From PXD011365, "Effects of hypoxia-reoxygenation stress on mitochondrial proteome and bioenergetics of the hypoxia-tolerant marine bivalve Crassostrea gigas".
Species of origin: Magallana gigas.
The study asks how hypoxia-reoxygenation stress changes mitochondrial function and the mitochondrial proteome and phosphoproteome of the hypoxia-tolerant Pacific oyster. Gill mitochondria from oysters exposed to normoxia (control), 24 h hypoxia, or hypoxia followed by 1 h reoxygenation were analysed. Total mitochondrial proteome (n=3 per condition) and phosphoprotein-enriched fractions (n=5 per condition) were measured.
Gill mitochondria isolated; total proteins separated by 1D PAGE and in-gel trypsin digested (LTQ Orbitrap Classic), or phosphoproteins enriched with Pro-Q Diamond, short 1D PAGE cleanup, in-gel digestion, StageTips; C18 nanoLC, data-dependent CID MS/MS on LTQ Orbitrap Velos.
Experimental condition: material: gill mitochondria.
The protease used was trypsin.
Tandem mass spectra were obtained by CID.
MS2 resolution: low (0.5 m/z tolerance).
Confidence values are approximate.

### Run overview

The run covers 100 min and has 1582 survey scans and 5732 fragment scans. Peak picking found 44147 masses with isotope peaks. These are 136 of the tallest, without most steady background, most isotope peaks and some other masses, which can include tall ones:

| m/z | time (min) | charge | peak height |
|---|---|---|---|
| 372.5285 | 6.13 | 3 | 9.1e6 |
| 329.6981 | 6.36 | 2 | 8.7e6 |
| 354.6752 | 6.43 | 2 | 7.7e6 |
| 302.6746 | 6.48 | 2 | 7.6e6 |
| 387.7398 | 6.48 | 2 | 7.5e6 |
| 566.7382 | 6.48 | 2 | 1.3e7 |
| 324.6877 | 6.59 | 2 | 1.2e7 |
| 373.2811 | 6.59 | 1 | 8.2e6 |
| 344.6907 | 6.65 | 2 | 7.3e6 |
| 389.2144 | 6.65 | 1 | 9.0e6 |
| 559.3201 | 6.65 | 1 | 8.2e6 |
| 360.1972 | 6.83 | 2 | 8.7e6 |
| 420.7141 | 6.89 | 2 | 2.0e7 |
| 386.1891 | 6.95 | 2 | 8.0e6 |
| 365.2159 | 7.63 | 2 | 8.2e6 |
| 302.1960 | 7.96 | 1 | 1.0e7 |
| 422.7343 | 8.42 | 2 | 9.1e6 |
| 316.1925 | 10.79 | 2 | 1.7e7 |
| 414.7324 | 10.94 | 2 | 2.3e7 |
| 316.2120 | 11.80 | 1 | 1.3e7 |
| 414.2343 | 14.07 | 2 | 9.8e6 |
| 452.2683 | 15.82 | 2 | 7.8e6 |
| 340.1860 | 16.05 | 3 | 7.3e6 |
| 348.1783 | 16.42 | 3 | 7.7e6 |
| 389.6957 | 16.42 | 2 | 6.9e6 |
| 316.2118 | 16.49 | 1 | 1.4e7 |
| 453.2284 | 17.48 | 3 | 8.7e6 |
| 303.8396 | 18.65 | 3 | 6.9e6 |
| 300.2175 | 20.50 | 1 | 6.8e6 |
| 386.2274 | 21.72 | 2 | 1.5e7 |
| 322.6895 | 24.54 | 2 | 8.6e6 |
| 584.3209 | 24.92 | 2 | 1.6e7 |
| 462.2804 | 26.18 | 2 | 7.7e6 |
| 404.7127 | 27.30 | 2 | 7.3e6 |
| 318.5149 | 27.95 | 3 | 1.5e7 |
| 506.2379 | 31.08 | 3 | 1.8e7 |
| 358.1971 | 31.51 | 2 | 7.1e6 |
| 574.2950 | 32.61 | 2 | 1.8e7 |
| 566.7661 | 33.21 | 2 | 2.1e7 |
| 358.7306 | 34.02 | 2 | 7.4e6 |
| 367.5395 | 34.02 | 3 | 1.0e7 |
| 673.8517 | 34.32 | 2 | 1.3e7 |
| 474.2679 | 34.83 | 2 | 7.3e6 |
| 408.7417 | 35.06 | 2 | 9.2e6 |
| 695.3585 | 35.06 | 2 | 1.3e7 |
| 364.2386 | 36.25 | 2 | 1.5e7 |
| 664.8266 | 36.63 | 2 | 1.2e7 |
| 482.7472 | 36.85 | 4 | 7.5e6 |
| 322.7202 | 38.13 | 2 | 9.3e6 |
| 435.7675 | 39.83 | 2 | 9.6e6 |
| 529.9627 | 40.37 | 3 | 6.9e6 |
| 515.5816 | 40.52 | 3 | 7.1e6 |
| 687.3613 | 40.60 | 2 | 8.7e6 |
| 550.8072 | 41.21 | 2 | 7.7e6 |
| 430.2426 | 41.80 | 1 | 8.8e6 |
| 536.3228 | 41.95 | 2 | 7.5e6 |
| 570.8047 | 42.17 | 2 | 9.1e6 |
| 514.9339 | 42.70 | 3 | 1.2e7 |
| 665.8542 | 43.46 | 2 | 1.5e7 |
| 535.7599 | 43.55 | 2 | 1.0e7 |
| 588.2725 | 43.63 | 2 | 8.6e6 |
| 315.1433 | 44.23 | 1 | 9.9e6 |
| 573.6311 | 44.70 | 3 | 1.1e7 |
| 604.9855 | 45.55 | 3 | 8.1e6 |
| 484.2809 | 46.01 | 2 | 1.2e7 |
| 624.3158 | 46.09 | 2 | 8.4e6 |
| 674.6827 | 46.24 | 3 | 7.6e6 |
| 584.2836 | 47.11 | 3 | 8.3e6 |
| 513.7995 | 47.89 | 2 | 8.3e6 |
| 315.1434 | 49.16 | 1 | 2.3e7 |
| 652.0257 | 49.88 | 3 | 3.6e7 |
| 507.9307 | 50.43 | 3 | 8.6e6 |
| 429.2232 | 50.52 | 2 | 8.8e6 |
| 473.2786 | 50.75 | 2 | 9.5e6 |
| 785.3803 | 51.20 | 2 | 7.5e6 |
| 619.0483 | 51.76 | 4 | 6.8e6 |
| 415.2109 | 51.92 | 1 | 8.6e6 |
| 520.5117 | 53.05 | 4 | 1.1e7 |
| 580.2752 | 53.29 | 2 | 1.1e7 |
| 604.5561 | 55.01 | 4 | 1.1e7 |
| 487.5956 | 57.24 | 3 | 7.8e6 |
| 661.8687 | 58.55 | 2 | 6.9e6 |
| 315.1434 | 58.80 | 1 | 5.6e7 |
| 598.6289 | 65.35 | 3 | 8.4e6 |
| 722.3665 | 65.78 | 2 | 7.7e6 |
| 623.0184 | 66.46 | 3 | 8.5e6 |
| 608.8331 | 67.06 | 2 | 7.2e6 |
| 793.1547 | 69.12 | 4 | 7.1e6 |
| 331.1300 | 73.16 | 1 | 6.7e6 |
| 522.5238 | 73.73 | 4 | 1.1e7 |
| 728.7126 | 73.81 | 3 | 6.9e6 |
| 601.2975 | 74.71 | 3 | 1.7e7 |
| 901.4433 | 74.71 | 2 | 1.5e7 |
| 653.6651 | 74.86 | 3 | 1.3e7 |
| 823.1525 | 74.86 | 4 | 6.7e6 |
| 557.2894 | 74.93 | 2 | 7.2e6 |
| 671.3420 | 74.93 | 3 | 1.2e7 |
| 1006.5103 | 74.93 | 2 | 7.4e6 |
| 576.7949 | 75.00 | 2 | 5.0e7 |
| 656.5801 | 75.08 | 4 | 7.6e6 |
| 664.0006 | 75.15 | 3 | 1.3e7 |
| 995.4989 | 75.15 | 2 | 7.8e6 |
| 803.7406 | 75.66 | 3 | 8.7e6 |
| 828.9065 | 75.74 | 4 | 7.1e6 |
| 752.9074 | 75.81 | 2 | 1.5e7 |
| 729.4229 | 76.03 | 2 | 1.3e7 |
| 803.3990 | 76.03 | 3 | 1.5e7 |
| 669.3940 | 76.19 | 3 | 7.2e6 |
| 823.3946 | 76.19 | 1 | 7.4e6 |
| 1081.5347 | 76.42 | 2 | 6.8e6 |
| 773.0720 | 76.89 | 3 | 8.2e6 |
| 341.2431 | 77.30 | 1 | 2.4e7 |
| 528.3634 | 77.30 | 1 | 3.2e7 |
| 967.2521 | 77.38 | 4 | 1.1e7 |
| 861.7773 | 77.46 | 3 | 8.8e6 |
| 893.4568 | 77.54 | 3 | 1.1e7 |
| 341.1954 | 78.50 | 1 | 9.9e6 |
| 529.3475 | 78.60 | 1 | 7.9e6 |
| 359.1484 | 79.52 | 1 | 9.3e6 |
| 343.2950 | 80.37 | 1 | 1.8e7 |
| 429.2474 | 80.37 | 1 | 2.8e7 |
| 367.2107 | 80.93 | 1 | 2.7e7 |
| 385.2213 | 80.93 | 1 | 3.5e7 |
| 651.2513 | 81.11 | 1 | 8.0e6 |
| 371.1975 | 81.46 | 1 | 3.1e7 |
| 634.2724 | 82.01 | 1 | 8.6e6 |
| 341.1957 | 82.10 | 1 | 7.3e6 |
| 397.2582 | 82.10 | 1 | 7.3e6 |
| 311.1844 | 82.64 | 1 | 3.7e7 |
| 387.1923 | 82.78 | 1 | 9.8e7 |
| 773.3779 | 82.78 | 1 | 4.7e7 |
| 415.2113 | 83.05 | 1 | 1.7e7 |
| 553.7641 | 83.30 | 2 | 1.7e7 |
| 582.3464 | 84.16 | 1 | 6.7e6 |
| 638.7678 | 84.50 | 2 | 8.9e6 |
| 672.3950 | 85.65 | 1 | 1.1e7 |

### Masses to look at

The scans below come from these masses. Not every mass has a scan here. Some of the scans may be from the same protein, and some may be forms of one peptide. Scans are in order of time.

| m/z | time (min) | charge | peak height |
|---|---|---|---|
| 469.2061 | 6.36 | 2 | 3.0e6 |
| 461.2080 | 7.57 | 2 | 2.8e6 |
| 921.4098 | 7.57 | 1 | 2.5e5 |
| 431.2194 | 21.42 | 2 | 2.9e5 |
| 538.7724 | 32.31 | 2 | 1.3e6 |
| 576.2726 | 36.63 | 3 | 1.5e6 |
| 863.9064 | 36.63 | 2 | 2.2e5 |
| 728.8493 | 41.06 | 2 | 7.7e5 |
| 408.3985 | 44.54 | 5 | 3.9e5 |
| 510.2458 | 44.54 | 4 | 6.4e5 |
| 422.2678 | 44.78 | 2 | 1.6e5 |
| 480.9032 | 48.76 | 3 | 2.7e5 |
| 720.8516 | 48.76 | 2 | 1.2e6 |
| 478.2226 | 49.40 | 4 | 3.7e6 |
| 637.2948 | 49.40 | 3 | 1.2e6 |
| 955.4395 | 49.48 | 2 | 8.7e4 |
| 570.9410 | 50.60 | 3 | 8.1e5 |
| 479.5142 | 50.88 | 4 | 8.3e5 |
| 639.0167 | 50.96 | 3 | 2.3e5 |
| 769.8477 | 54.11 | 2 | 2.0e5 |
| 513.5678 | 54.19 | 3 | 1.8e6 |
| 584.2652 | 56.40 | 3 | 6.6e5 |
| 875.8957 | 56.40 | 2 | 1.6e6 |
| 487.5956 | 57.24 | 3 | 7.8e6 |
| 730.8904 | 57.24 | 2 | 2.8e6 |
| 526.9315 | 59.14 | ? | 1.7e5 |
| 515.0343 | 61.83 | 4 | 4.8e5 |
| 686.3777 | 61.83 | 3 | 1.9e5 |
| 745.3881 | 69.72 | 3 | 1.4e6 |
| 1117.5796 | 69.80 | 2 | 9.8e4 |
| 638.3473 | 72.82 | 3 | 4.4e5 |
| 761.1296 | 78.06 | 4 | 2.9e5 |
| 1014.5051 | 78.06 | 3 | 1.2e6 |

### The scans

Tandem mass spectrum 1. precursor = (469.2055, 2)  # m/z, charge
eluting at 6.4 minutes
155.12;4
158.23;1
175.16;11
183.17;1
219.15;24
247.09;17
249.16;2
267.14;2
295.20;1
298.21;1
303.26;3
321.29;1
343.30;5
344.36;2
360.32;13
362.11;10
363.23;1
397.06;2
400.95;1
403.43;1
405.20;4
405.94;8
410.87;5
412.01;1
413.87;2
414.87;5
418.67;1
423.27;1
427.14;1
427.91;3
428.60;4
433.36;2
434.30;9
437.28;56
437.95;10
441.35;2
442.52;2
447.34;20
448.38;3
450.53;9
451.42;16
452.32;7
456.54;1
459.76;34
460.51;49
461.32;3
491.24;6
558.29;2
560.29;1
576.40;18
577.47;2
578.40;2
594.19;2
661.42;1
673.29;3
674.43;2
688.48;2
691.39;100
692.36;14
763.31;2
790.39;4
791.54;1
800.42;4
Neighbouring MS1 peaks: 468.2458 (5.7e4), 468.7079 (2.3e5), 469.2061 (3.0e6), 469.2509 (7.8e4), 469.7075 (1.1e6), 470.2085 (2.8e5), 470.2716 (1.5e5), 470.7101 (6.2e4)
Likeliest peptide: M[+15.9949]VDESGQR, probability 99%
Explained peaks: 175.16 [y1], 219.15 [a2], 247.09 [b2], 303.26 [y2], 343.30 [y3-NH3], 360.32 [y3], 362.11 [b3], 363.23 [b3 isotope], 447.34 [y4], 448.38 [y4 isotope], 460.51 [parent-H2O++], 491.24 [b4], 558.29 [y5-H2O], 576.40 [y5], 577.47 [y5 isotope], 578.40 [b5], 673.29 [y6-H2O], 674.43 [y6-H2O isotope], 691.39 [y6], 692.36 [y6 isotope], 763.31 [b7], 790.39 [y7], 791.54 [y7 isotope]

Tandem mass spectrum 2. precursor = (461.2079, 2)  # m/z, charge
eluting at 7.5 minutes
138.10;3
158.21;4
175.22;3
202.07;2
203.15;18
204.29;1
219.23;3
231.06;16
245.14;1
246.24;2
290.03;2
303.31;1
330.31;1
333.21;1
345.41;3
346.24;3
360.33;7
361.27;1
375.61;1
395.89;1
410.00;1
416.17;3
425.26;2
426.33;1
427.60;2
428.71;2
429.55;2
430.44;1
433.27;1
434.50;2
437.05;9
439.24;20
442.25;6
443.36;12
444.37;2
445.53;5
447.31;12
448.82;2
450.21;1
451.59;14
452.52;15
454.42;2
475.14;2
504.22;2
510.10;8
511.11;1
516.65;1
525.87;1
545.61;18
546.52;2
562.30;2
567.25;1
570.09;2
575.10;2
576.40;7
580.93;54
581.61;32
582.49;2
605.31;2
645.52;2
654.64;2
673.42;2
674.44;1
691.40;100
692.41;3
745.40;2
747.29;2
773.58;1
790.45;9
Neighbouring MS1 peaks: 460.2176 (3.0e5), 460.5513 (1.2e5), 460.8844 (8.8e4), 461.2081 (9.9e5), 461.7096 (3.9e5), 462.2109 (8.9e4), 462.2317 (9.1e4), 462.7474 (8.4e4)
Compared with scan 1, this peptide measures about 16.00 Da lighter. Recurring here: that scan's y1, y3, y4, y5, y6 and y7. Shifted by that mass: that scan's b2 to 231.06, b3 to 346.24, b4 to 475.14, b5 to 562.30.
Likeliest peptide: MVDESGQR, probability 99%
Explained peaks: 158.21 [y1-NH3], 175.22 [y1], 203.15 [a2], 231.06 [b2], 346.24 [b3], 360.33 [y3], 361.27 [y3 isotope], 447.31 [y4], 452.52 [parent-H2O++], 475.14 [b4], 562.30 [b5], 576.40 [y5], 673.42 [y6-H2O], 691.40 [y6], 692.41 [y6 isotope], 790.45 [y7]

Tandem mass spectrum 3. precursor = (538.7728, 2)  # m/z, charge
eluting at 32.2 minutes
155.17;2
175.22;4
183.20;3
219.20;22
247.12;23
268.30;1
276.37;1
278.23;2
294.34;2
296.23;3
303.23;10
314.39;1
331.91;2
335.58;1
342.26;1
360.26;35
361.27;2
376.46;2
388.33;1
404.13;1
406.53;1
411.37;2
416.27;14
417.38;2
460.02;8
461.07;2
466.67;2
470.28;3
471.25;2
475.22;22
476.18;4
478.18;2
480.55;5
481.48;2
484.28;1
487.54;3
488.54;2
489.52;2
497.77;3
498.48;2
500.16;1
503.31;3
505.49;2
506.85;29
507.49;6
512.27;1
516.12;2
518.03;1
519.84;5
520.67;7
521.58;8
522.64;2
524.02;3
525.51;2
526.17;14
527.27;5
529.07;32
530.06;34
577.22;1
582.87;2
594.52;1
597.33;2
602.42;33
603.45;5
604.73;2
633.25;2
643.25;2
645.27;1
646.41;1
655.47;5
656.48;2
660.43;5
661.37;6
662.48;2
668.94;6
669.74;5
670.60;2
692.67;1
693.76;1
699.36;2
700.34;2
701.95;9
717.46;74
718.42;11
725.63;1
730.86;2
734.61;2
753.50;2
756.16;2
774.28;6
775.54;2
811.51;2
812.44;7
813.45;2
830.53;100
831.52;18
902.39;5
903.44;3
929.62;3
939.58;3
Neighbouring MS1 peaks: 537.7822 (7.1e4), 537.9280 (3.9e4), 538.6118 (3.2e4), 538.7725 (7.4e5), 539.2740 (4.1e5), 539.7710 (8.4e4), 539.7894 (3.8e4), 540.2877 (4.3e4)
Likeliest peptide: M[+15.9949]VLDGEIQR, probability 99%
Explained peaks: 175.22 [y1], 219.20 [a2], 247.12 [b2], 303.23 [y2], 360.26 [b3], 361.27 [b3 isotope], 416.27 [y3], 417.38 [y3 isotope], 475.22 [b4], 476.18 [b4 isotope], 530.06 [parent-H2O++], 602.42 [y5], 603.45 [y5 isotope], 643.25 [b6-H2O], 661.37 [b6], 662.48 [b6 isotope], 717.46 [y6], 718.42 [y6 isotope], 774.28 [b7], 812.44 [y7-H2O], 830.53 [y7], 831.52 [y7 isotope], 902.39 [b8], 903.44 [b8 isotope], 929.62 [y8]

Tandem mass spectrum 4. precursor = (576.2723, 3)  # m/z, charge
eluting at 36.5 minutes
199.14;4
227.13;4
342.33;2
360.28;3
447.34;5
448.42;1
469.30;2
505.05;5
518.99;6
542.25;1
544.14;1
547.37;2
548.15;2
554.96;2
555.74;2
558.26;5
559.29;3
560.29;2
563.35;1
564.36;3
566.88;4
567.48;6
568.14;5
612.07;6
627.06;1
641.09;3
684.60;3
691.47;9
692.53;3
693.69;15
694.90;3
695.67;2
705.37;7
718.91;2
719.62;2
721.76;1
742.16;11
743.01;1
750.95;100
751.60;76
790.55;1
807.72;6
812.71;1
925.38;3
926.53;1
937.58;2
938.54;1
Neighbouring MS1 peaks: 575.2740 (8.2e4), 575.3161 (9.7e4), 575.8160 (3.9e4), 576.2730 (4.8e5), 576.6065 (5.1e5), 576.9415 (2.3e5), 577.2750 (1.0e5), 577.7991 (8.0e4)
Compared with scan 1, the neutral mass is about 789.40 Da heavier. Recurring here: that scan's y3, y4 and y6.
Likeliest peptide: LIDYERM[+15.9949]VDESGQR, probability 99%
Explained peaks: 227.13 [b2], 360.28 [y3], 447.34 [y4], 448.42 [y4 isotope], 518.99 [b8++], 547.37 [y9++], 558.26 [y5-H2O], 612.07 [y10++], 641.09 [b10++], 691.47 [y6], 692.53 [y6 isotope], 693.69 [y11++], 742.16 [y12-H2O++], 750.95 [y12++], 807.72 [y13++]

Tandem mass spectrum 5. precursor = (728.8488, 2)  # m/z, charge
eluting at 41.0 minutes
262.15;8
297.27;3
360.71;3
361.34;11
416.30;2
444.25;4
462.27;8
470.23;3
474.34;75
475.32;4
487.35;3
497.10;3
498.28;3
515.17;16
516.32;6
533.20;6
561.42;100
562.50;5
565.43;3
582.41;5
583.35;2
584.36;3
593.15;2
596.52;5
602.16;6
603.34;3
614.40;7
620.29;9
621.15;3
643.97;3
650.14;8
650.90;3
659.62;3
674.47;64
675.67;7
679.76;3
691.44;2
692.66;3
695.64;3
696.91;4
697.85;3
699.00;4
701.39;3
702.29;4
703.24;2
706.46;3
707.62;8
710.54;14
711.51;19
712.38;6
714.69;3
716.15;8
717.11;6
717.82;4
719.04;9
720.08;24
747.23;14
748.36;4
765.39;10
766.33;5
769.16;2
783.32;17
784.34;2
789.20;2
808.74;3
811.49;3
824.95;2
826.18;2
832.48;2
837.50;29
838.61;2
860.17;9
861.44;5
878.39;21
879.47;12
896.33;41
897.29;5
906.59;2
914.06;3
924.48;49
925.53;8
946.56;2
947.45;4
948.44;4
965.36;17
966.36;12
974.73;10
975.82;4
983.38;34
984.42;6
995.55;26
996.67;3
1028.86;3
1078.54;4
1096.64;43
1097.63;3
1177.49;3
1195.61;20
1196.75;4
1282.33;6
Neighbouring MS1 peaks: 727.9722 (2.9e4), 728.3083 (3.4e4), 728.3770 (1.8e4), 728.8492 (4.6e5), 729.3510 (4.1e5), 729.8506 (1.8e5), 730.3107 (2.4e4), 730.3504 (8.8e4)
Likeliest peptide: NM[+15.9949]VTASYISPAMR, probability 99%
Explained peaks: 262.15 [b2], 361.34 [b3], 444.25 [b4-H2O], 462.27 [b4], 474.34 [y4], 475.32 [y4 isotope], 515.17 [b5-H2O], 533.20 [b5], 561.42 [y5], 562.50 [y5 isotope], 620.29 [b6], 621.15 [b6 isotope], 674.47 [y6], 720.08 [parent-H2O++], 765.39 [b7-H2O], 783.32 [b7], 784.34 [b7 isotope], 837.50 [y7], 838.61 [y7 isotope], 878.39 [b8-H2O], 896.33 [b8], 897.29 [b8 isotope], 906.59 [y8-H2O], 924.48 [y8], 925.53 [y8 isotope], 983.38 [b9], 984.42 [b9 isotope], 995.55 [y9], 996.67 [y9 isotope], 1078.54 [y10-H2O], 1096.64 [y10], 1097.63 [y10 isotope], 1195.61 [y11], 1196.75 [y11 isotope]

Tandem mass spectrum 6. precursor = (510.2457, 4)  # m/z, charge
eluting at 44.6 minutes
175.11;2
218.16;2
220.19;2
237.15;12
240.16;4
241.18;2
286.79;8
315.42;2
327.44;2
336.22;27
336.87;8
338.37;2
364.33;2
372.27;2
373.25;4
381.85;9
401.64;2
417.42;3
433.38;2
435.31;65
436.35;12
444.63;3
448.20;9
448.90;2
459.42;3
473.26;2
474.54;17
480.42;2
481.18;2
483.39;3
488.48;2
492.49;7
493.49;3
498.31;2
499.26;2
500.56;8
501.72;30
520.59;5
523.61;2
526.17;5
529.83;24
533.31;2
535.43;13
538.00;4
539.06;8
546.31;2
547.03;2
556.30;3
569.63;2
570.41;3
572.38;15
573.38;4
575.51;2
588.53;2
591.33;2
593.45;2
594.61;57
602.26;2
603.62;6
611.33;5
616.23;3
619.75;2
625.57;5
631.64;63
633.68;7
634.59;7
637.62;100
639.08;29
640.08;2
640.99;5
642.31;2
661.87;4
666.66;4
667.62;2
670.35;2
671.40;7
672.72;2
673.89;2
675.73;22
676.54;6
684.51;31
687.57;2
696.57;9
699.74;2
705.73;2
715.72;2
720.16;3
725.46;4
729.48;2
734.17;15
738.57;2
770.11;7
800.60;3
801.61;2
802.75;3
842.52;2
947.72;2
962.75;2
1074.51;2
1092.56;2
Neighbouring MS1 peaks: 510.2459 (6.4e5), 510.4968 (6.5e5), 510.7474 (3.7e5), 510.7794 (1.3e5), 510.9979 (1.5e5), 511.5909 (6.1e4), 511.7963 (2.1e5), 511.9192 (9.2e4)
Likeliest peptide: KEGGKFDAEEFEVHPYR, probability 99%
Explained peaks: 240.16 [b2-H2O], 286.79 [y4++], 336.22 [y5++], 372.27 [b4], 381.85 [b7++], 435.31 [y3], 436.35 [y3 isotope], 474.54 [y7++], 500.56 [b5], 529.83 [y8-H2O++ or b14-NH3+++], 535.43 [b14+++], 539.06 [y8++], 572.38 [y4], 573.38 [y4 isotope], 594.61 [y15+++], 631.64 [y16-H2O+++], 637.62 [y16+++], 639.08 [y10++], 671.40 [y5], 675.73 [b12-H2O++ or b12-NH3++], 684.51 [b12++], 696.57 [y11++], 734.17 [b13++], 770.11 [y12++], 800.60 [y6], 801.61 [y6 isotope]

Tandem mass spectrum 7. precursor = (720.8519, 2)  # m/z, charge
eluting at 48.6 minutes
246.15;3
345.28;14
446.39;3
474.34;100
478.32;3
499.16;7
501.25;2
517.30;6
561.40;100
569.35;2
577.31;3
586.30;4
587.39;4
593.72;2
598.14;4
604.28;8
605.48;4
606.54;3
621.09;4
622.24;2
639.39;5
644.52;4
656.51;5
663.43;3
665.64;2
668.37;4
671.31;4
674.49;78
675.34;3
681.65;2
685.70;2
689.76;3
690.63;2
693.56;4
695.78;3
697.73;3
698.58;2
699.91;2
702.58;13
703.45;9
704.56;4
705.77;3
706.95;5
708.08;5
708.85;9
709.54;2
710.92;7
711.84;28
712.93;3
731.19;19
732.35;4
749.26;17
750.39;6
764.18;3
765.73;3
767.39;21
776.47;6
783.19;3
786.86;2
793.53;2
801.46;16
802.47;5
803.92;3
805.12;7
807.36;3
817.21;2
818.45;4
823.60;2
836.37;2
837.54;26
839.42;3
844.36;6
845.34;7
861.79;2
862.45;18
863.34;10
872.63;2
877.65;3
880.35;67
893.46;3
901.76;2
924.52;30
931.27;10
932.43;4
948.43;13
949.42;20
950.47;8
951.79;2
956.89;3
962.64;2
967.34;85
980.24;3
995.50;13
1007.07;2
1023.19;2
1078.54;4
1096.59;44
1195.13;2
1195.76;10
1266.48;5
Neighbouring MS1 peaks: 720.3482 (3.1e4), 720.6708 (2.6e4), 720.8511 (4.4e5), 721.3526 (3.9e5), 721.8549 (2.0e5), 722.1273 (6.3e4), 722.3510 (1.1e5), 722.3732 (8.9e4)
Against scan 5, this peptide measures about 15.99 Da lighter. Recurring here: that scan's y4, y5, y6, y7, y8, y9, y10 and y11. Moved by the same mass: that scan's b2 to 246.15, b3 to 345.28, b4 to 446.39, b5 to 517.30, b6 to 604.28.
Likeliest peptide: NMVTASYISPAMR, probability 99%
Explained peaks: 246.15 [b2], 345.28 [b3], 446.39 [b4], 474.34 [y4], 517.30 [b5], 561.40 [y5], 586.30 [b6-H2O], 604.28 [b6], 605.48 [b6 isotope], 656.51 [y6-H2O], 674.49 [y6], 675.34 [y6 isotope], 711.84 [parent-H2O++], 749.26 [b7-H2O], 767.39 [b7], 837.54 [y7], 862.45 [b8-H2O], 863.34 [b8-H2O isotope], 880.35 [b8], 924.52 [y8], 949.42 [b9-H2O], 967.34 [b9], 995.50 [y9], 1078.54 [y10-H2O], 1096.59 [y10], 1195.76 [y11]

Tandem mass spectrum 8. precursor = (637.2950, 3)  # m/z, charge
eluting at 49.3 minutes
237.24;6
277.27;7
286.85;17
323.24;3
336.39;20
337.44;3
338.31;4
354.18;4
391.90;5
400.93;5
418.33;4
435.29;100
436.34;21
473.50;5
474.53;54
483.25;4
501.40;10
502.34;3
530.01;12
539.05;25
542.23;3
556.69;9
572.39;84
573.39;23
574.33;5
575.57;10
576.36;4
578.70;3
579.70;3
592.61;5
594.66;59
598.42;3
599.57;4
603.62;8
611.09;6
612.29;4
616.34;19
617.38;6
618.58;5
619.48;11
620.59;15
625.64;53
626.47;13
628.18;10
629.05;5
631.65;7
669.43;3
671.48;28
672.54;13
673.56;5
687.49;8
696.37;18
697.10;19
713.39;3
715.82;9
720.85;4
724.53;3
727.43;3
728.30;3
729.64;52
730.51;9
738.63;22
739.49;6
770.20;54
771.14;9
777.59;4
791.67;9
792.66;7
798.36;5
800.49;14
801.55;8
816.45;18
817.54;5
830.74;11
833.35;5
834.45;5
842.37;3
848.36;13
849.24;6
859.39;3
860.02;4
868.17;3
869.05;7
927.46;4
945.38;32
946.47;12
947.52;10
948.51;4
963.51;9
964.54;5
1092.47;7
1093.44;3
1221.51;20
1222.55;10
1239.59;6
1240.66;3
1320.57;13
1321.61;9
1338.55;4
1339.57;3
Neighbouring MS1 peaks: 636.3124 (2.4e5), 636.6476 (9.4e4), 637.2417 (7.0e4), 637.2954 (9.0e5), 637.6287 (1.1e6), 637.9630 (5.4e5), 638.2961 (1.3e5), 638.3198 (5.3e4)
Compared with scan 6, the neutral mass is about 128.09 Da lighter. Recurring here: scan 6's y5, y5++, y6, y7++, y8++, y11++, y12++ and y15+++. Moved by the same mass, divided by the ion's charge: that scan's b12++ to 620.59 (b11++ here).
Likeliest peptide: EGGKFDAEEFEVHPYR, probability 99%
Explained peaks: 286.85 [y4++], 336.39 [y5++], 338.31 [y2], 435.29 [y3], 436.34 [y3 isotope], 474.53 [y7++], 501.40 [b5-H2O], 530.01 [y8-H2O++], 539.05 [y8++], 556.69 [y13+++], 572.39 [y4], 573.39 [y4 isotope], 575.57 [y14+++], 594.66 [y15+++], 616.34 [b6-H2O], 620.59 [b11++], 671.48 [y5], 672.54 [y5 isotope], 696.37 [y11++], 729.64 [b13-H2O++], 738.63 [b13++], 770.20 [y12++], 800.49 [y6], 801.55 [y6 isotope], 816.45 [b8-H2O], 817.54 [b8-H2O isotope], 945.38 [b9-H2O], 946.47 [b9-H2O isotope], 963.51 [b9], 964.54 [b9 isotope], 1221.51 [b11-H2O], 1222.55 [b11-H2O isotope], 1239.59 [b11], 1240.66 [b11 isotope], 1320.57 [b12-H2O], 1321.61 [b12-H2O isotope], 1338.55 [b12], 1339.57 [b12 isotope]

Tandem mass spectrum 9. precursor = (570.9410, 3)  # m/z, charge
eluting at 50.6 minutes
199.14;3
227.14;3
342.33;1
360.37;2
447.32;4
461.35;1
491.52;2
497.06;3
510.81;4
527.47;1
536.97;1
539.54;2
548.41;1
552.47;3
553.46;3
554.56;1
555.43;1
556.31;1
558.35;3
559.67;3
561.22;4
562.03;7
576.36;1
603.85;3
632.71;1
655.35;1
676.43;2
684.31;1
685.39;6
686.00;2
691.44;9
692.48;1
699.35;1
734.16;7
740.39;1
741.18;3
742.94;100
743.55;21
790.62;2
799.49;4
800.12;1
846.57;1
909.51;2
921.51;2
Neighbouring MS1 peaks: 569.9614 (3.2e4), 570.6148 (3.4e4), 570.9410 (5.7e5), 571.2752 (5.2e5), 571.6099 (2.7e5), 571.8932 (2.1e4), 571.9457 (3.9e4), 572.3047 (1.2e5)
Relative to scan 4, the neutral mass is about 15.99 Da lighter. The peaks in common include that scan's b2, y4 and y6. Moved by the same mass, divided by the ion's charge: that scan's b8++ to 510.81, y9++ to 539.54, y10++ to 603.85, y11++ to 685.39, y12++ to 742.94.
Likeliest peptide: LIDYERMVDESGQR, probability 99%
Explained peaks: 227.14 [b2], 447.32 [y4], 510.81 [b8++], 539.54 [y9++], 558.35 [y5-H2O], 603.85 [y10++], 685.39 [y11++], 691.44 [y6], 692.48 [y6 isotope], 742.94 [y12++], 799.49 [y13++]

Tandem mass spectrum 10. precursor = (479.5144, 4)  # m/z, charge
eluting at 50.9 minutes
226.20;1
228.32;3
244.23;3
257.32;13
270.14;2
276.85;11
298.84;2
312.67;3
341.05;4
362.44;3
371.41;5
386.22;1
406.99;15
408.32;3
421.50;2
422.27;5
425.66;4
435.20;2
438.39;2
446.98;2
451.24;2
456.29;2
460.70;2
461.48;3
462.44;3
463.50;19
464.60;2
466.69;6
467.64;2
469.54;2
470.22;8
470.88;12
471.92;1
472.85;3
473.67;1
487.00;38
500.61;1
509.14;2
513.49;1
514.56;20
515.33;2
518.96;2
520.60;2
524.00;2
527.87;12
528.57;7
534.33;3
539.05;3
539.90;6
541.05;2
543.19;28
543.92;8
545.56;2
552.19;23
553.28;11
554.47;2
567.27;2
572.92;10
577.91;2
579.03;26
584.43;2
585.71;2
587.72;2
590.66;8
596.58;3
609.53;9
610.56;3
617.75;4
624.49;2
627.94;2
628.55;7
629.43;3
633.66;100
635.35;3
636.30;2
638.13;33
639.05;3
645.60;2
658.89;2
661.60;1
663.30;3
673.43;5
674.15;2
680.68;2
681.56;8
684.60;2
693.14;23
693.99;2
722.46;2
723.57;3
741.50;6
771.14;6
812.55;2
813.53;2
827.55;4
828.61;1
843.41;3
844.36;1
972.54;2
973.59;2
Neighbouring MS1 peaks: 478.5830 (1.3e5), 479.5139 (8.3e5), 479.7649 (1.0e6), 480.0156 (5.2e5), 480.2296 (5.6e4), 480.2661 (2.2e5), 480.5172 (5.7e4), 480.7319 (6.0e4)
Likeliest peptide: QAVRDAGYEIALDRLPK, probability 99%
Explained peaks: 244.23 [y2], 257.32 [y4++], 276.85 [b5-H2O++], 406.99 [y7++ or y10+++], 463.50 [y8++], 487.00 [b9-H2O++], 527.87 [y9++], 543.19 [b10-H2O++], 552.19 [b10++ or b5-H2O], 572.92 [y15+++], 579.03 [b11-H2O++], 609.53 [y10++], 638.13 [y11++], 673.43 [y12++], 693.14 [b13-H2O++], 741.50 [y6], 812.55 [y7]

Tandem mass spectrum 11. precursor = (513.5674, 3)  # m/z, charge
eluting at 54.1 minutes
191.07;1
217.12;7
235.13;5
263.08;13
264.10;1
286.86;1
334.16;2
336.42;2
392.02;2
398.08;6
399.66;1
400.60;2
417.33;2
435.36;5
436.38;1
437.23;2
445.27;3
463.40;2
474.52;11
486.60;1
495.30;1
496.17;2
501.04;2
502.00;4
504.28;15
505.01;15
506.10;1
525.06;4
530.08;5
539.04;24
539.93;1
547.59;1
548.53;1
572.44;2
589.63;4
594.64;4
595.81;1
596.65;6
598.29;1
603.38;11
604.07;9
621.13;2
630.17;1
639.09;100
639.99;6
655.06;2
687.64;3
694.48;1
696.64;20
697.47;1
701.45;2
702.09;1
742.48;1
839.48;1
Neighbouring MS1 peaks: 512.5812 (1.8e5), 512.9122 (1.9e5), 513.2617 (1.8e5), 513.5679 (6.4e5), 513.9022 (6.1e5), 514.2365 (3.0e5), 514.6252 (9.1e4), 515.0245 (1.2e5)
Against scan 8, this peptide measures about 371.18 Da lighter. The peaks in common include scan 8's y4, y5++, y7++, y8++ and y11++.
Likeliest peptide: FDAEEFEVHPYR, probability 99%
Explained peaks: 235.13 [a2], 263.08 [b2], 336.42 [y5++], 400.60 [y6++], 445.27 [b4-H2O], 474.52 [y7++], 539.04 [y8++], 572.44 [y4], 603.38 [y9++], 639.09 [y10++], 696.64 [y11++]

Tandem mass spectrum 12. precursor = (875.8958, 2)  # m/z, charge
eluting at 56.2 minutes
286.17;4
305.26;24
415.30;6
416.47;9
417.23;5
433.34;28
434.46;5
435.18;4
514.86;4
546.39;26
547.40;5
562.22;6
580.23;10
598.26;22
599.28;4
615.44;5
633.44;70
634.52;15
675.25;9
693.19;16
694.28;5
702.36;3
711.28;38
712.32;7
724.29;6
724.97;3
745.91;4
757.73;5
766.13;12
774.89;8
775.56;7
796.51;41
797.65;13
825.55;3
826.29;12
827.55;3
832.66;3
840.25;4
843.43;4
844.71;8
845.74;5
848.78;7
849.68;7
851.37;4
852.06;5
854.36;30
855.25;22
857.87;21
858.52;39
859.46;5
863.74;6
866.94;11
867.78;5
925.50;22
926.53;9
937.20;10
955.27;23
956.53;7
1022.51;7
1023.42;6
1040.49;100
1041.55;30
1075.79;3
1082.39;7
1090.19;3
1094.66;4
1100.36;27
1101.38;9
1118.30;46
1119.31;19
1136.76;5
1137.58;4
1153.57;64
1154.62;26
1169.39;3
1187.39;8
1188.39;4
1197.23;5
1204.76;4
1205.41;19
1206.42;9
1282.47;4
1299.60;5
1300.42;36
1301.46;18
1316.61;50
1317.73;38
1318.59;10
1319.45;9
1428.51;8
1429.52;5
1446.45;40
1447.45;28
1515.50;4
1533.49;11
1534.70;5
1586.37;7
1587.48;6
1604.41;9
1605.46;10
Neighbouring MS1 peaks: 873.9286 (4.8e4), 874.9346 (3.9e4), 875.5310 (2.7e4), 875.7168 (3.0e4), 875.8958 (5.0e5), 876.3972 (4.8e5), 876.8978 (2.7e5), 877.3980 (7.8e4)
Likeliest peptide: DSTMYIDEYSIQSAK, probability 99%
Explained peaks: 286.17 [b3-H2O], 305.26 [y3], 415.30 [y4-H2O], 433.34 [y4], 434.46 [y4 isotope], 435.18 [b4], 546.39 [y5], 547.40 [y5 isotope], 580.23 [b5-H2O], 598.26 [b5], 599.28 [b5 isotope], 615.44 [y6-H2O], 633.44 [y6], 634.52 [y6 isotope], 693.19 [b6-H2O], 694.28 [b6-H2O isotope], 711.28 [b6], 712.32 [b6 isotope], 774.89 [y13++], 796.51 [y7], 797.65 [y7 isotope], 826.29 [b7], 866.94 [parent-H2O++], 925.50 [y8], 926.53 [y8 isotope], 955.27 [b8], 1022.51 [y9-H2O], 1040.49 [y9], 1041.55 [y9 isotope], 1100.36 [b9-H2O], 1101.38 [b9-H2O isotope], 1118.30 [b9], 1119.31 [b9 isotope], 1153.57 [y10], 1154.62 [y10 isotope], 1187.39 [b10-H2O], 1188.39 [b10-H2O isotope], 1205.41 [b10], 1206.42 [b10 isotope], 1299.60 [y11-NH3], 1300.42 [b11-H2O], 1301.46 [b11-H2O isotope], 1316.61 [y11], 1317.73 [y11 isotope], 1428.51 [b12-H2O], 1446.45 [b12], 1447.45 [b12 isotope], 1515.50 [b13-H2O], 1533.49 [b13]

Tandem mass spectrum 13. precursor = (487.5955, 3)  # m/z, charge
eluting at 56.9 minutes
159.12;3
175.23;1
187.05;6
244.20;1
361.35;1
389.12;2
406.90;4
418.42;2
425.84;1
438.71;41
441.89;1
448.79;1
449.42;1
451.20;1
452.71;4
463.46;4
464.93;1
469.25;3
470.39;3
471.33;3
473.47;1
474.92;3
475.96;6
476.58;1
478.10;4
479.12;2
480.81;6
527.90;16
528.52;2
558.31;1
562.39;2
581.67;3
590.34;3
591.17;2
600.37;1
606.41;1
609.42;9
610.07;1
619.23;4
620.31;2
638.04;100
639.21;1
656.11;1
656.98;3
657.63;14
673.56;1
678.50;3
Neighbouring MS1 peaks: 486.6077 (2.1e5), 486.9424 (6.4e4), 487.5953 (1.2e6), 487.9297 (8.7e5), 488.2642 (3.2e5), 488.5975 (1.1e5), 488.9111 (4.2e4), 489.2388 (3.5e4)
Relative to scan 10, this peptide measures about 454.26 Da lighter. Shared peaks include scan 10's y8++, y9++ and y11++.
Likeliest peptide: DAGYEIALDRLPK, probability 99%
Explained peaks: 159.12 [a2], 187.05 [b2], 463.46 [y8++], 474.92 [b9++], 527.90 [y9++], 609.42 [b11++ or y10++], 638.04 [y11++], 657.63 [b12++]

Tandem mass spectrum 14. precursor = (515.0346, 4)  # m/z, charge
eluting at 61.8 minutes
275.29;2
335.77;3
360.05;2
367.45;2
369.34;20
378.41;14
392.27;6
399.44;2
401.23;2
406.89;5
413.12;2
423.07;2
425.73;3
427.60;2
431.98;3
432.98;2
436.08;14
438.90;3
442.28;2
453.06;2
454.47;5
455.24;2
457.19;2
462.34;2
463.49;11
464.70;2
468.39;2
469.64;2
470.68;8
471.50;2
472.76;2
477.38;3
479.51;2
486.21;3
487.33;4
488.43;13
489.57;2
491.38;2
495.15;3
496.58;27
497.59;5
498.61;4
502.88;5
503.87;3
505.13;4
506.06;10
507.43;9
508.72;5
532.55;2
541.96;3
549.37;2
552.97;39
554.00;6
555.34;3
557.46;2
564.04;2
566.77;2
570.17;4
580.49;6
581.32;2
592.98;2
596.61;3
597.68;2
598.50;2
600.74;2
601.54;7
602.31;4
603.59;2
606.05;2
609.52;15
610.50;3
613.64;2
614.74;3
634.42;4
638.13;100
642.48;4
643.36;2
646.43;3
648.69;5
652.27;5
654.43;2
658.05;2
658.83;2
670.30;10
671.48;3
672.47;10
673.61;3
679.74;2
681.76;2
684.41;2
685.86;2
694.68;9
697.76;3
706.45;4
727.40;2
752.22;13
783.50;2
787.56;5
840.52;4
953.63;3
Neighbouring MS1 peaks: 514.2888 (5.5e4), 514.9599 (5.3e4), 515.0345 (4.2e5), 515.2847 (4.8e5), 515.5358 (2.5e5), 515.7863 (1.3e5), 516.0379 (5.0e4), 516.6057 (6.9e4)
Likeliest peptide: LKAIEDLGLLEEVPM[+15.9949]DKK, probability 99%
Explained peaks: 275.29 [y2], 463.49 [y12+++], 496.58 [y8++], 552.97 [y9++], 555.34 [b5], 609.52 [y10++], 634.42 [y5], 638.13 [y11++], 670.30 [b6], 671.48 [b6 isotope], 694.68 [y12++], 752.22 [y13++ or b14-H2O++], 840.52 [b8], 953.63 [b9]

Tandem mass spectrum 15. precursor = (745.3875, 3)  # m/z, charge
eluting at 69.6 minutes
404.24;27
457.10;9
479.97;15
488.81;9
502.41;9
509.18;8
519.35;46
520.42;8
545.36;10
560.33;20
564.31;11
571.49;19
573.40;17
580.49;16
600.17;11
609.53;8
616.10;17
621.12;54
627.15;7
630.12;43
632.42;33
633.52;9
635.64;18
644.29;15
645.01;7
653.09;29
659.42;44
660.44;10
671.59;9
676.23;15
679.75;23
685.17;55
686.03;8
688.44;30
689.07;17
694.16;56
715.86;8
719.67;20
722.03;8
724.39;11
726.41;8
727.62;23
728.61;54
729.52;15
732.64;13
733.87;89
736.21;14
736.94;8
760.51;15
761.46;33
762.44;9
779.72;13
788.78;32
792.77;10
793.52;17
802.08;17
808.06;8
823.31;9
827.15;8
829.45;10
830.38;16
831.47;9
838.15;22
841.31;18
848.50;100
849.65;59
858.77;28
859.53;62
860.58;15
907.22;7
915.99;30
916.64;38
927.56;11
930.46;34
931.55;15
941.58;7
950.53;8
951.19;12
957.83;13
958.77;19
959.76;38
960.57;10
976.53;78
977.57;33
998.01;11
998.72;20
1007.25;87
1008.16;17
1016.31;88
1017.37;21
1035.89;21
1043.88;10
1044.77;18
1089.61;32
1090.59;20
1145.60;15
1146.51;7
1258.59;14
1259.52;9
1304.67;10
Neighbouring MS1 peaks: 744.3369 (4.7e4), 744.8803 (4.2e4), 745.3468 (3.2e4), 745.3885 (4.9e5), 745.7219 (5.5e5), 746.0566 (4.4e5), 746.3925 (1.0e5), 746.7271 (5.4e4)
Likeliest peptide: SKNTEVTVASQLQSELDSLGK, probability 99%
Explained peaks: 404.24 [y4], 488.81 [y9++], 509.18 [b10++], 519.35 [y5], 520.42 [y5 isotope], 545.36 [y10++], 560.33 [b5], 573.40 [b11++], 609.53 [y11++], 630.12 [b12++], 632.42 [y6], 633.52 [y6 isotope], 653.09 [y12++], 659.42 [b6], 660.44 [b6 isotope], 688.44 [y13++], 694.16 [b13++], 728.61 [b14-H2O++], 760.51 [b7], 761.46 [y7], 762.44 [y7 isotope], 788.78 [y15++], 802.08 [b15++], 838.15 [y16++], 848.50 [y8], 849.65 [y8 isotope], 858.77 [b16++], 859.53 [b8], 860.58 [b8 isotope], 907.22 [b17-H2O++], 915.99 [b17++], 930.46 [b9], 931.55 [b9 isotope], 959.76 [b18++], 976.53 [y9], 977.57 [y9 isotope], 1007.25 [b19-H2O++], 1016.31 [b19++], 1044.77 [b20++], 1089.61 [y10], 1090.59 [y10 isotope], 1145.60 [b11], 1146.51 [b11 isotope], 1304.67 [y12]

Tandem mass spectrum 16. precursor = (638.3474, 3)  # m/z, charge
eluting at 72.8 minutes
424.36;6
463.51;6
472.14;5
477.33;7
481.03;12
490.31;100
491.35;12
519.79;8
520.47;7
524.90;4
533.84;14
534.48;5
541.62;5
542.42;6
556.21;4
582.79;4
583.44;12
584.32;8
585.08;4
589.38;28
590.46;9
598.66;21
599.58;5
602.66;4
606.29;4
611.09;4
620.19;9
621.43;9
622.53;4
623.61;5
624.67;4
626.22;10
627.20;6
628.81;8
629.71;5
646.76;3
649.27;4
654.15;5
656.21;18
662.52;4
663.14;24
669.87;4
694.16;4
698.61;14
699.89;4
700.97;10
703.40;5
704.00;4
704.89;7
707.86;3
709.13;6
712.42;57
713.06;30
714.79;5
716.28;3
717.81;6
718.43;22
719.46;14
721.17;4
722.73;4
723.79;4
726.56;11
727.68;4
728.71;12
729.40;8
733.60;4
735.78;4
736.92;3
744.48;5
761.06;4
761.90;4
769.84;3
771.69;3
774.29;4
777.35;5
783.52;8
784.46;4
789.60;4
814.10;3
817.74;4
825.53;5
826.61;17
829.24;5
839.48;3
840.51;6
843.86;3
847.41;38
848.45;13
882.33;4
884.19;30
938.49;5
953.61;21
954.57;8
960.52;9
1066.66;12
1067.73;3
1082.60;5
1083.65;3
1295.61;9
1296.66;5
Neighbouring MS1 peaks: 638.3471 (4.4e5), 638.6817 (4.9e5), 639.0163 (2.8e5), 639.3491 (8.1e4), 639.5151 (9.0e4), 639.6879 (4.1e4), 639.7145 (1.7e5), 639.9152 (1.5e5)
Compared with scan 14, the neutral mass is about 144.09 Da lighter. Shared peaks include that scan's b8 and b9. Shifted by that mass, divided by the ion's charge: scan 14's y5 to 490.31 (y4 here), y9++ to 481.03 (y8++ here).
Likeliest peptide: LKAIEDLGLLEEVPMDK, probability 99%
Explained peaks: 477.33 [b9++], 481.03 [y8++], 490.31 [y4], 491.35 [y4 isotope], 533.84 [b10++], 589.38 [y5], 590.46 [y5 isotope], 598.66 [b11++], 663.14 [b12++], 712.42 [b13++], 718.43 [y6], 744.48 [y13++], 783.52 [b7], 784.46 [b7 isotope], 826.61 [b15++], 840.51 [b8], 847.41 [y7], 848.45 [y7 isotope], 884.19 [b16++], 953.61 [b9], 954.57 [b9 isotope], 960.52 [y8], 1066.66 [b10], 1067.73 [b10 isotope]

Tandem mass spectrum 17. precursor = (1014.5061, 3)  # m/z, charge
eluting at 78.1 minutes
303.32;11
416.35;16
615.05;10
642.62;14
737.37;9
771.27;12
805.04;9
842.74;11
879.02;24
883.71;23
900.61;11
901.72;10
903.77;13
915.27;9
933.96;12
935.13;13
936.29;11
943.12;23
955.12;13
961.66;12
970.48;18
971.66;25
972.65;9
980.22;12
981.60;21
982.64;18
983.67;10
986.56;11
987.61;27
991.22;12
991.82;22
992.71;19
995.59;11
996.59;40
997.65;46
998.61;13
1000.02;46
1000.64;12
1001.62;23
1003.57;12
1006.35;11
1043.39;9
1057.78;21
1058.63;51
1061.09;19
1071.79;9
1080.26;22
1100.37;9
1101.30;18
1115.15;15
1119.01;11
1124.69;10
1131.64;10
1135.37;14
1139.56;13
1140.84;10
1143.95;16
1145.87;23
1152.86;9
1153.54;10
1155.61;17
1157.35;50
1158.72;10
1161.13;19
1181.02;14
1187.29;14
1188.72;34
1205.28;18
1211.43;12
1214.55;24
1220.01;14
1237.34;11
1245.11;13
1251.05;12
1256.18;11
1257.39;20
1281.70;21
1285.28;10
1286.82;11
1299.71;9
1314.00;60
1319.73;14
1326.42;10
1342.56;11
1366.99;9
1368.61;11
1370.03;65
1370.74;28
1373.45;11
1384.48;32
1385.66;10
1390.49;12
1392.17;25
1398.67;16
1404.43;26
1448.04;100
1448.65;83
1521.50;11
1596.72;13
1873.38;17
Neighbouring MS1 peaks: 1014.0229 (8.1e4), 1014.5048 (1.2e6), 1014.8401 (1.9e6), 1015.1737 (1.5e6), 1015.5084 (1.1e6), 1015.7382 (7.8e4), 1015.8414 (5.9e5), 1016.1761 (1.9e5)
Likeliest peptide: AYNMQEYSAVGAVIEEDLSEAELIIGVK, probability 99%
Explained peaks: 303.32 [y3], 416.35 [y4], 642.62 [y6], 737.37 [b6], 805.04 [b15-H2O++], 842.74 [y8], 943.12 [y18++], 970.48 [b8-NH3], 971.66 [y9], 972.65 [y9 isotope], 987.61 [b8], 1058.63 [y10], 1071.79 [y21++], 1139.56 [b10-H2O], 1157.35 [b10], 1214.55 [b11], 1257.39 [b23++], 1281.70 [y24++], 1286.82 [y12], 1314.00 [b24++], 1370.03 [b25++], 1384.48 [b13], 1385.66 [b13 isotope], 1398.67 [b26++ or y13-NH3], 1404.43 [y26++], 1448.04 [b27++]

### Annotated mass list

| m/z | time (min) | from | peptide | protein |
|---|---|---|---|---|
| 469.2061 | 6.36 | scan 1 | M[+15.9949]VDESGQR | Saccharopine dehydrogenase (NAD(+), L-glutamate-forming) (A0A8W8LL21) |
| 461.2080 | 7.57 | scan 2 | MVDESGQR | Saccharopine dehydrogenase (NAD(+), L-glutamate-forming) (A0A8W8LL21) |
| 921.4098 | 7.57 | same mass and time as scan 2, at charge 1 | MVDESGQR | Saccharopine dehydrogenase (NAD(+), L-glutamate-forming) (A0A8W8LL21) |
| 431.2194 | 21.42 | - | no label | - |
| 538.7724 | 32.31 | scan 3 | M[+15.9949]VLDGEIQR | Saccharopine dehydrogenase (NAD(+), L-glutamate-forming) (A0A8W8LL21) |
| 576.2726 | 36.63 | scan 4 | LIDYERM[+15.9949]VDESGQR | Saccharopine dehydrogenase (NAD(+), L-glutamate-forming) (A0A8W8LL21) |
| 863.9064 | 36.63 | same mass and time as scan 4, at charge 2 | LIDYERM[+15.9949]VDESGQR | Saccharopine dehydrogenase (NAD(+), L-glutamate-forming) (A0A8W8LL21) |
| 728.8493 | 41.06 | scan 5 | NM[+15.9949]VTASYISPAMR | Saccharopine dehydrogenase (NAD(+), L-glutamate-forming) (A0A8W8LL21) |
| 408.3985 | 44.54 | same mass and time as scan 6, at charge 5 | KEGGKFDAEEFEVHPYR | Saccharopine dehydrogenase (NAD(+), L-glutamate-forming) (A0A8W8LL21) |
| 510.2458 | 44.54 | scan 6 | KEGGKFDAEEFEVHPYR | Saccharopine dehydrogenase (NAD(+), L-glutamate-forming) (A0A8W8LL21) |
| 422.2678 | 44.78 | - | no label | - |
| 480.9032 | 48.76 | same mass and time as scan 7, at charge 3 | NMVTASYISPAMR | Saccharopine dehydrogenase (NAD(+), L-glutamate-forming) (A0A8W8LL21) |
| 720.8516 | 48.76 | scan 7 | NMVTASYISPAMR | Saccharopine dehydrogenase (NAD(+), L-glutamate-forming) (A0A8W8LL21) |
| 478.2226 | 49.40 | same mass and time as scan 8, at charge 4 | EGGKFDAEEFEVHPYR | Saccharopine dehydrogenase (NAD(+), L-glutamate-forming) (A0A8W8LL21) |
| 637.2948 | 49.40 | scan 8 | EGGKFDAEEFEVHPYR | Saccharopine dehydrogenase (NAD(+), L-glutamate-forming) (A0A8W8LL21) |
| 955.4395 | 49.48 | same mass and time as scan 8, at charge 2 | EGGKFDAEEFEVHPYR | Saccharopine dehydrogenase (NAD(+), L-glutamate-forming) (A0A8W8LL21) |
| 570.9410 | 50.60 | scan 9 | LIDYERMVDESGQR | Saccharopine dehydrogenase (NAD(+), L-glutamate-forming) (A0A8W8LL21) |
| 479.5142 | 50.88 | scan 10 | QAVRDAGYEIALDRLPK | Saccharopine dehydrogenase (NAD(+), L-glutamate-forming) (A0A8W8LL21) |
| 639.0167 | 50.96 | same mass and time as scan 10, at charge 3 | QAVRDAGYEIALDRLPK | Saccharopine dehydrogenase (NAD(+), L-glutamate-forming) (A0A8W8LL21) |
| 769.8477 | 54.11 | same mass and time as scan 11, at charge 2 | FDAEEFEVHPYR | Saccharopine dehydrogenase (NAD(+), L-glutamate-forming) (A0A8W8LL21) |
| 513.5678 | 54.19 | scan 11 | FDAEEFEVHPYR | Saccharopine dehydrogenase (NAD(+), L-glutamate-forming) (A0A8W8LL21) |
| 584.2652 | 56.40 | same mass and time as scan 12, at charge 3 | DSTMYIDEYSIQSAK | Saccharopine dehydrogenase (NAD(+), L-glutamate-forming) (A0A8W8LL21) |
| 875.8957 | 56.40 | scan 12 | DSTMYIDEYSIQSAK | Saccharopine dehydrogenase (NAD(+), L-glutamate-forming) (A0A8W8LL21) |
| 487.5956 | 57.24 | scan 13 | DAGYEIALDRLPK | Saccharopine dehydrogenase (NAD(+), L-glutamate-forming) (A0A8W8LL21) |
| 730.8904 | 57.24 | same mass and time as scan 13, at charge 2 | DAGYEIALDRLPK | Saccharopine dehydrogenase (NAD(+), L-glutamate-forming) (A0A8W8LL21) |
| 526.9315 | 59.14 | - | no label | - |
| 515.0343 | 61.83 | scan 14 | LKAIEDLGLLEEVPM[+15.9949]DKK | a variant or close relative of Saccharopine dehydrogenase (NAD(+), L-glutamate-forming) (A0A8W8LL21) |
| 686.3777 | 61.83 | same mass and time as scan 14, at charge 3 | LKAIEDLGLLEEVPM[+15.9949]DKK | a variant or close relative of Saccharopine dehydrogenase (NAD(+), L-glutamate-forming) (A0A8W8LL21) |
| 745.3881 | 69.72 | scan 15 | SKNTEVTVASQLQSELDSLGK | a variant or close relative of Saccharopine dehydrogenase (NAD(+), L-glutamate-forming) (A0A8W8LL21) |
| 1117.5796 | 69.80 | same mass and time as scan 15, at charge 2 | SKNTEVTVASQLQSELDSLGK | a variant or close relative of Saccharopine dehydrogenase (NAD(+), L-glutamate-forming) (A0A8W8LL21) |
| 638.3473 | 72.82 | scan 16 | LKAIEDLGLLEEVPMDK | a variant or close relative of Saccharopine dehydrogenase (NAD(+), L-glutamate-forming) (A0A8W8LL21) |
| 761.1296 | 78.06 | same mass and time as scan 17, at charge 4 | AYNMQEYSAVGAVIEEDLSEAELIIGVK | Saccharopine dehydrogenase (NAD(+), L-glutamate-forming) (A0A8W8LL21) |
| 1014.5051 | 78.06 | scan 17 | AYNMQEYSAVGAVIEEDLSEAELIIGVK | Saccharopine dehydrogenase (NAD(+), L-glutamate-forming) (A0A8W8LL21) |

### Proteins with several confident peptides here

- Scans 1, 2, 3, 4, 5, 6, 7, 8, 9, 10, 11, 12, 13, 14, 15, 16 and 17: 14 peptides of Saccharopine dehydrogenase (NAD(+), L-glutamate-forming) (A0A8W8LL21, Magallana gigas) or of its close relatives.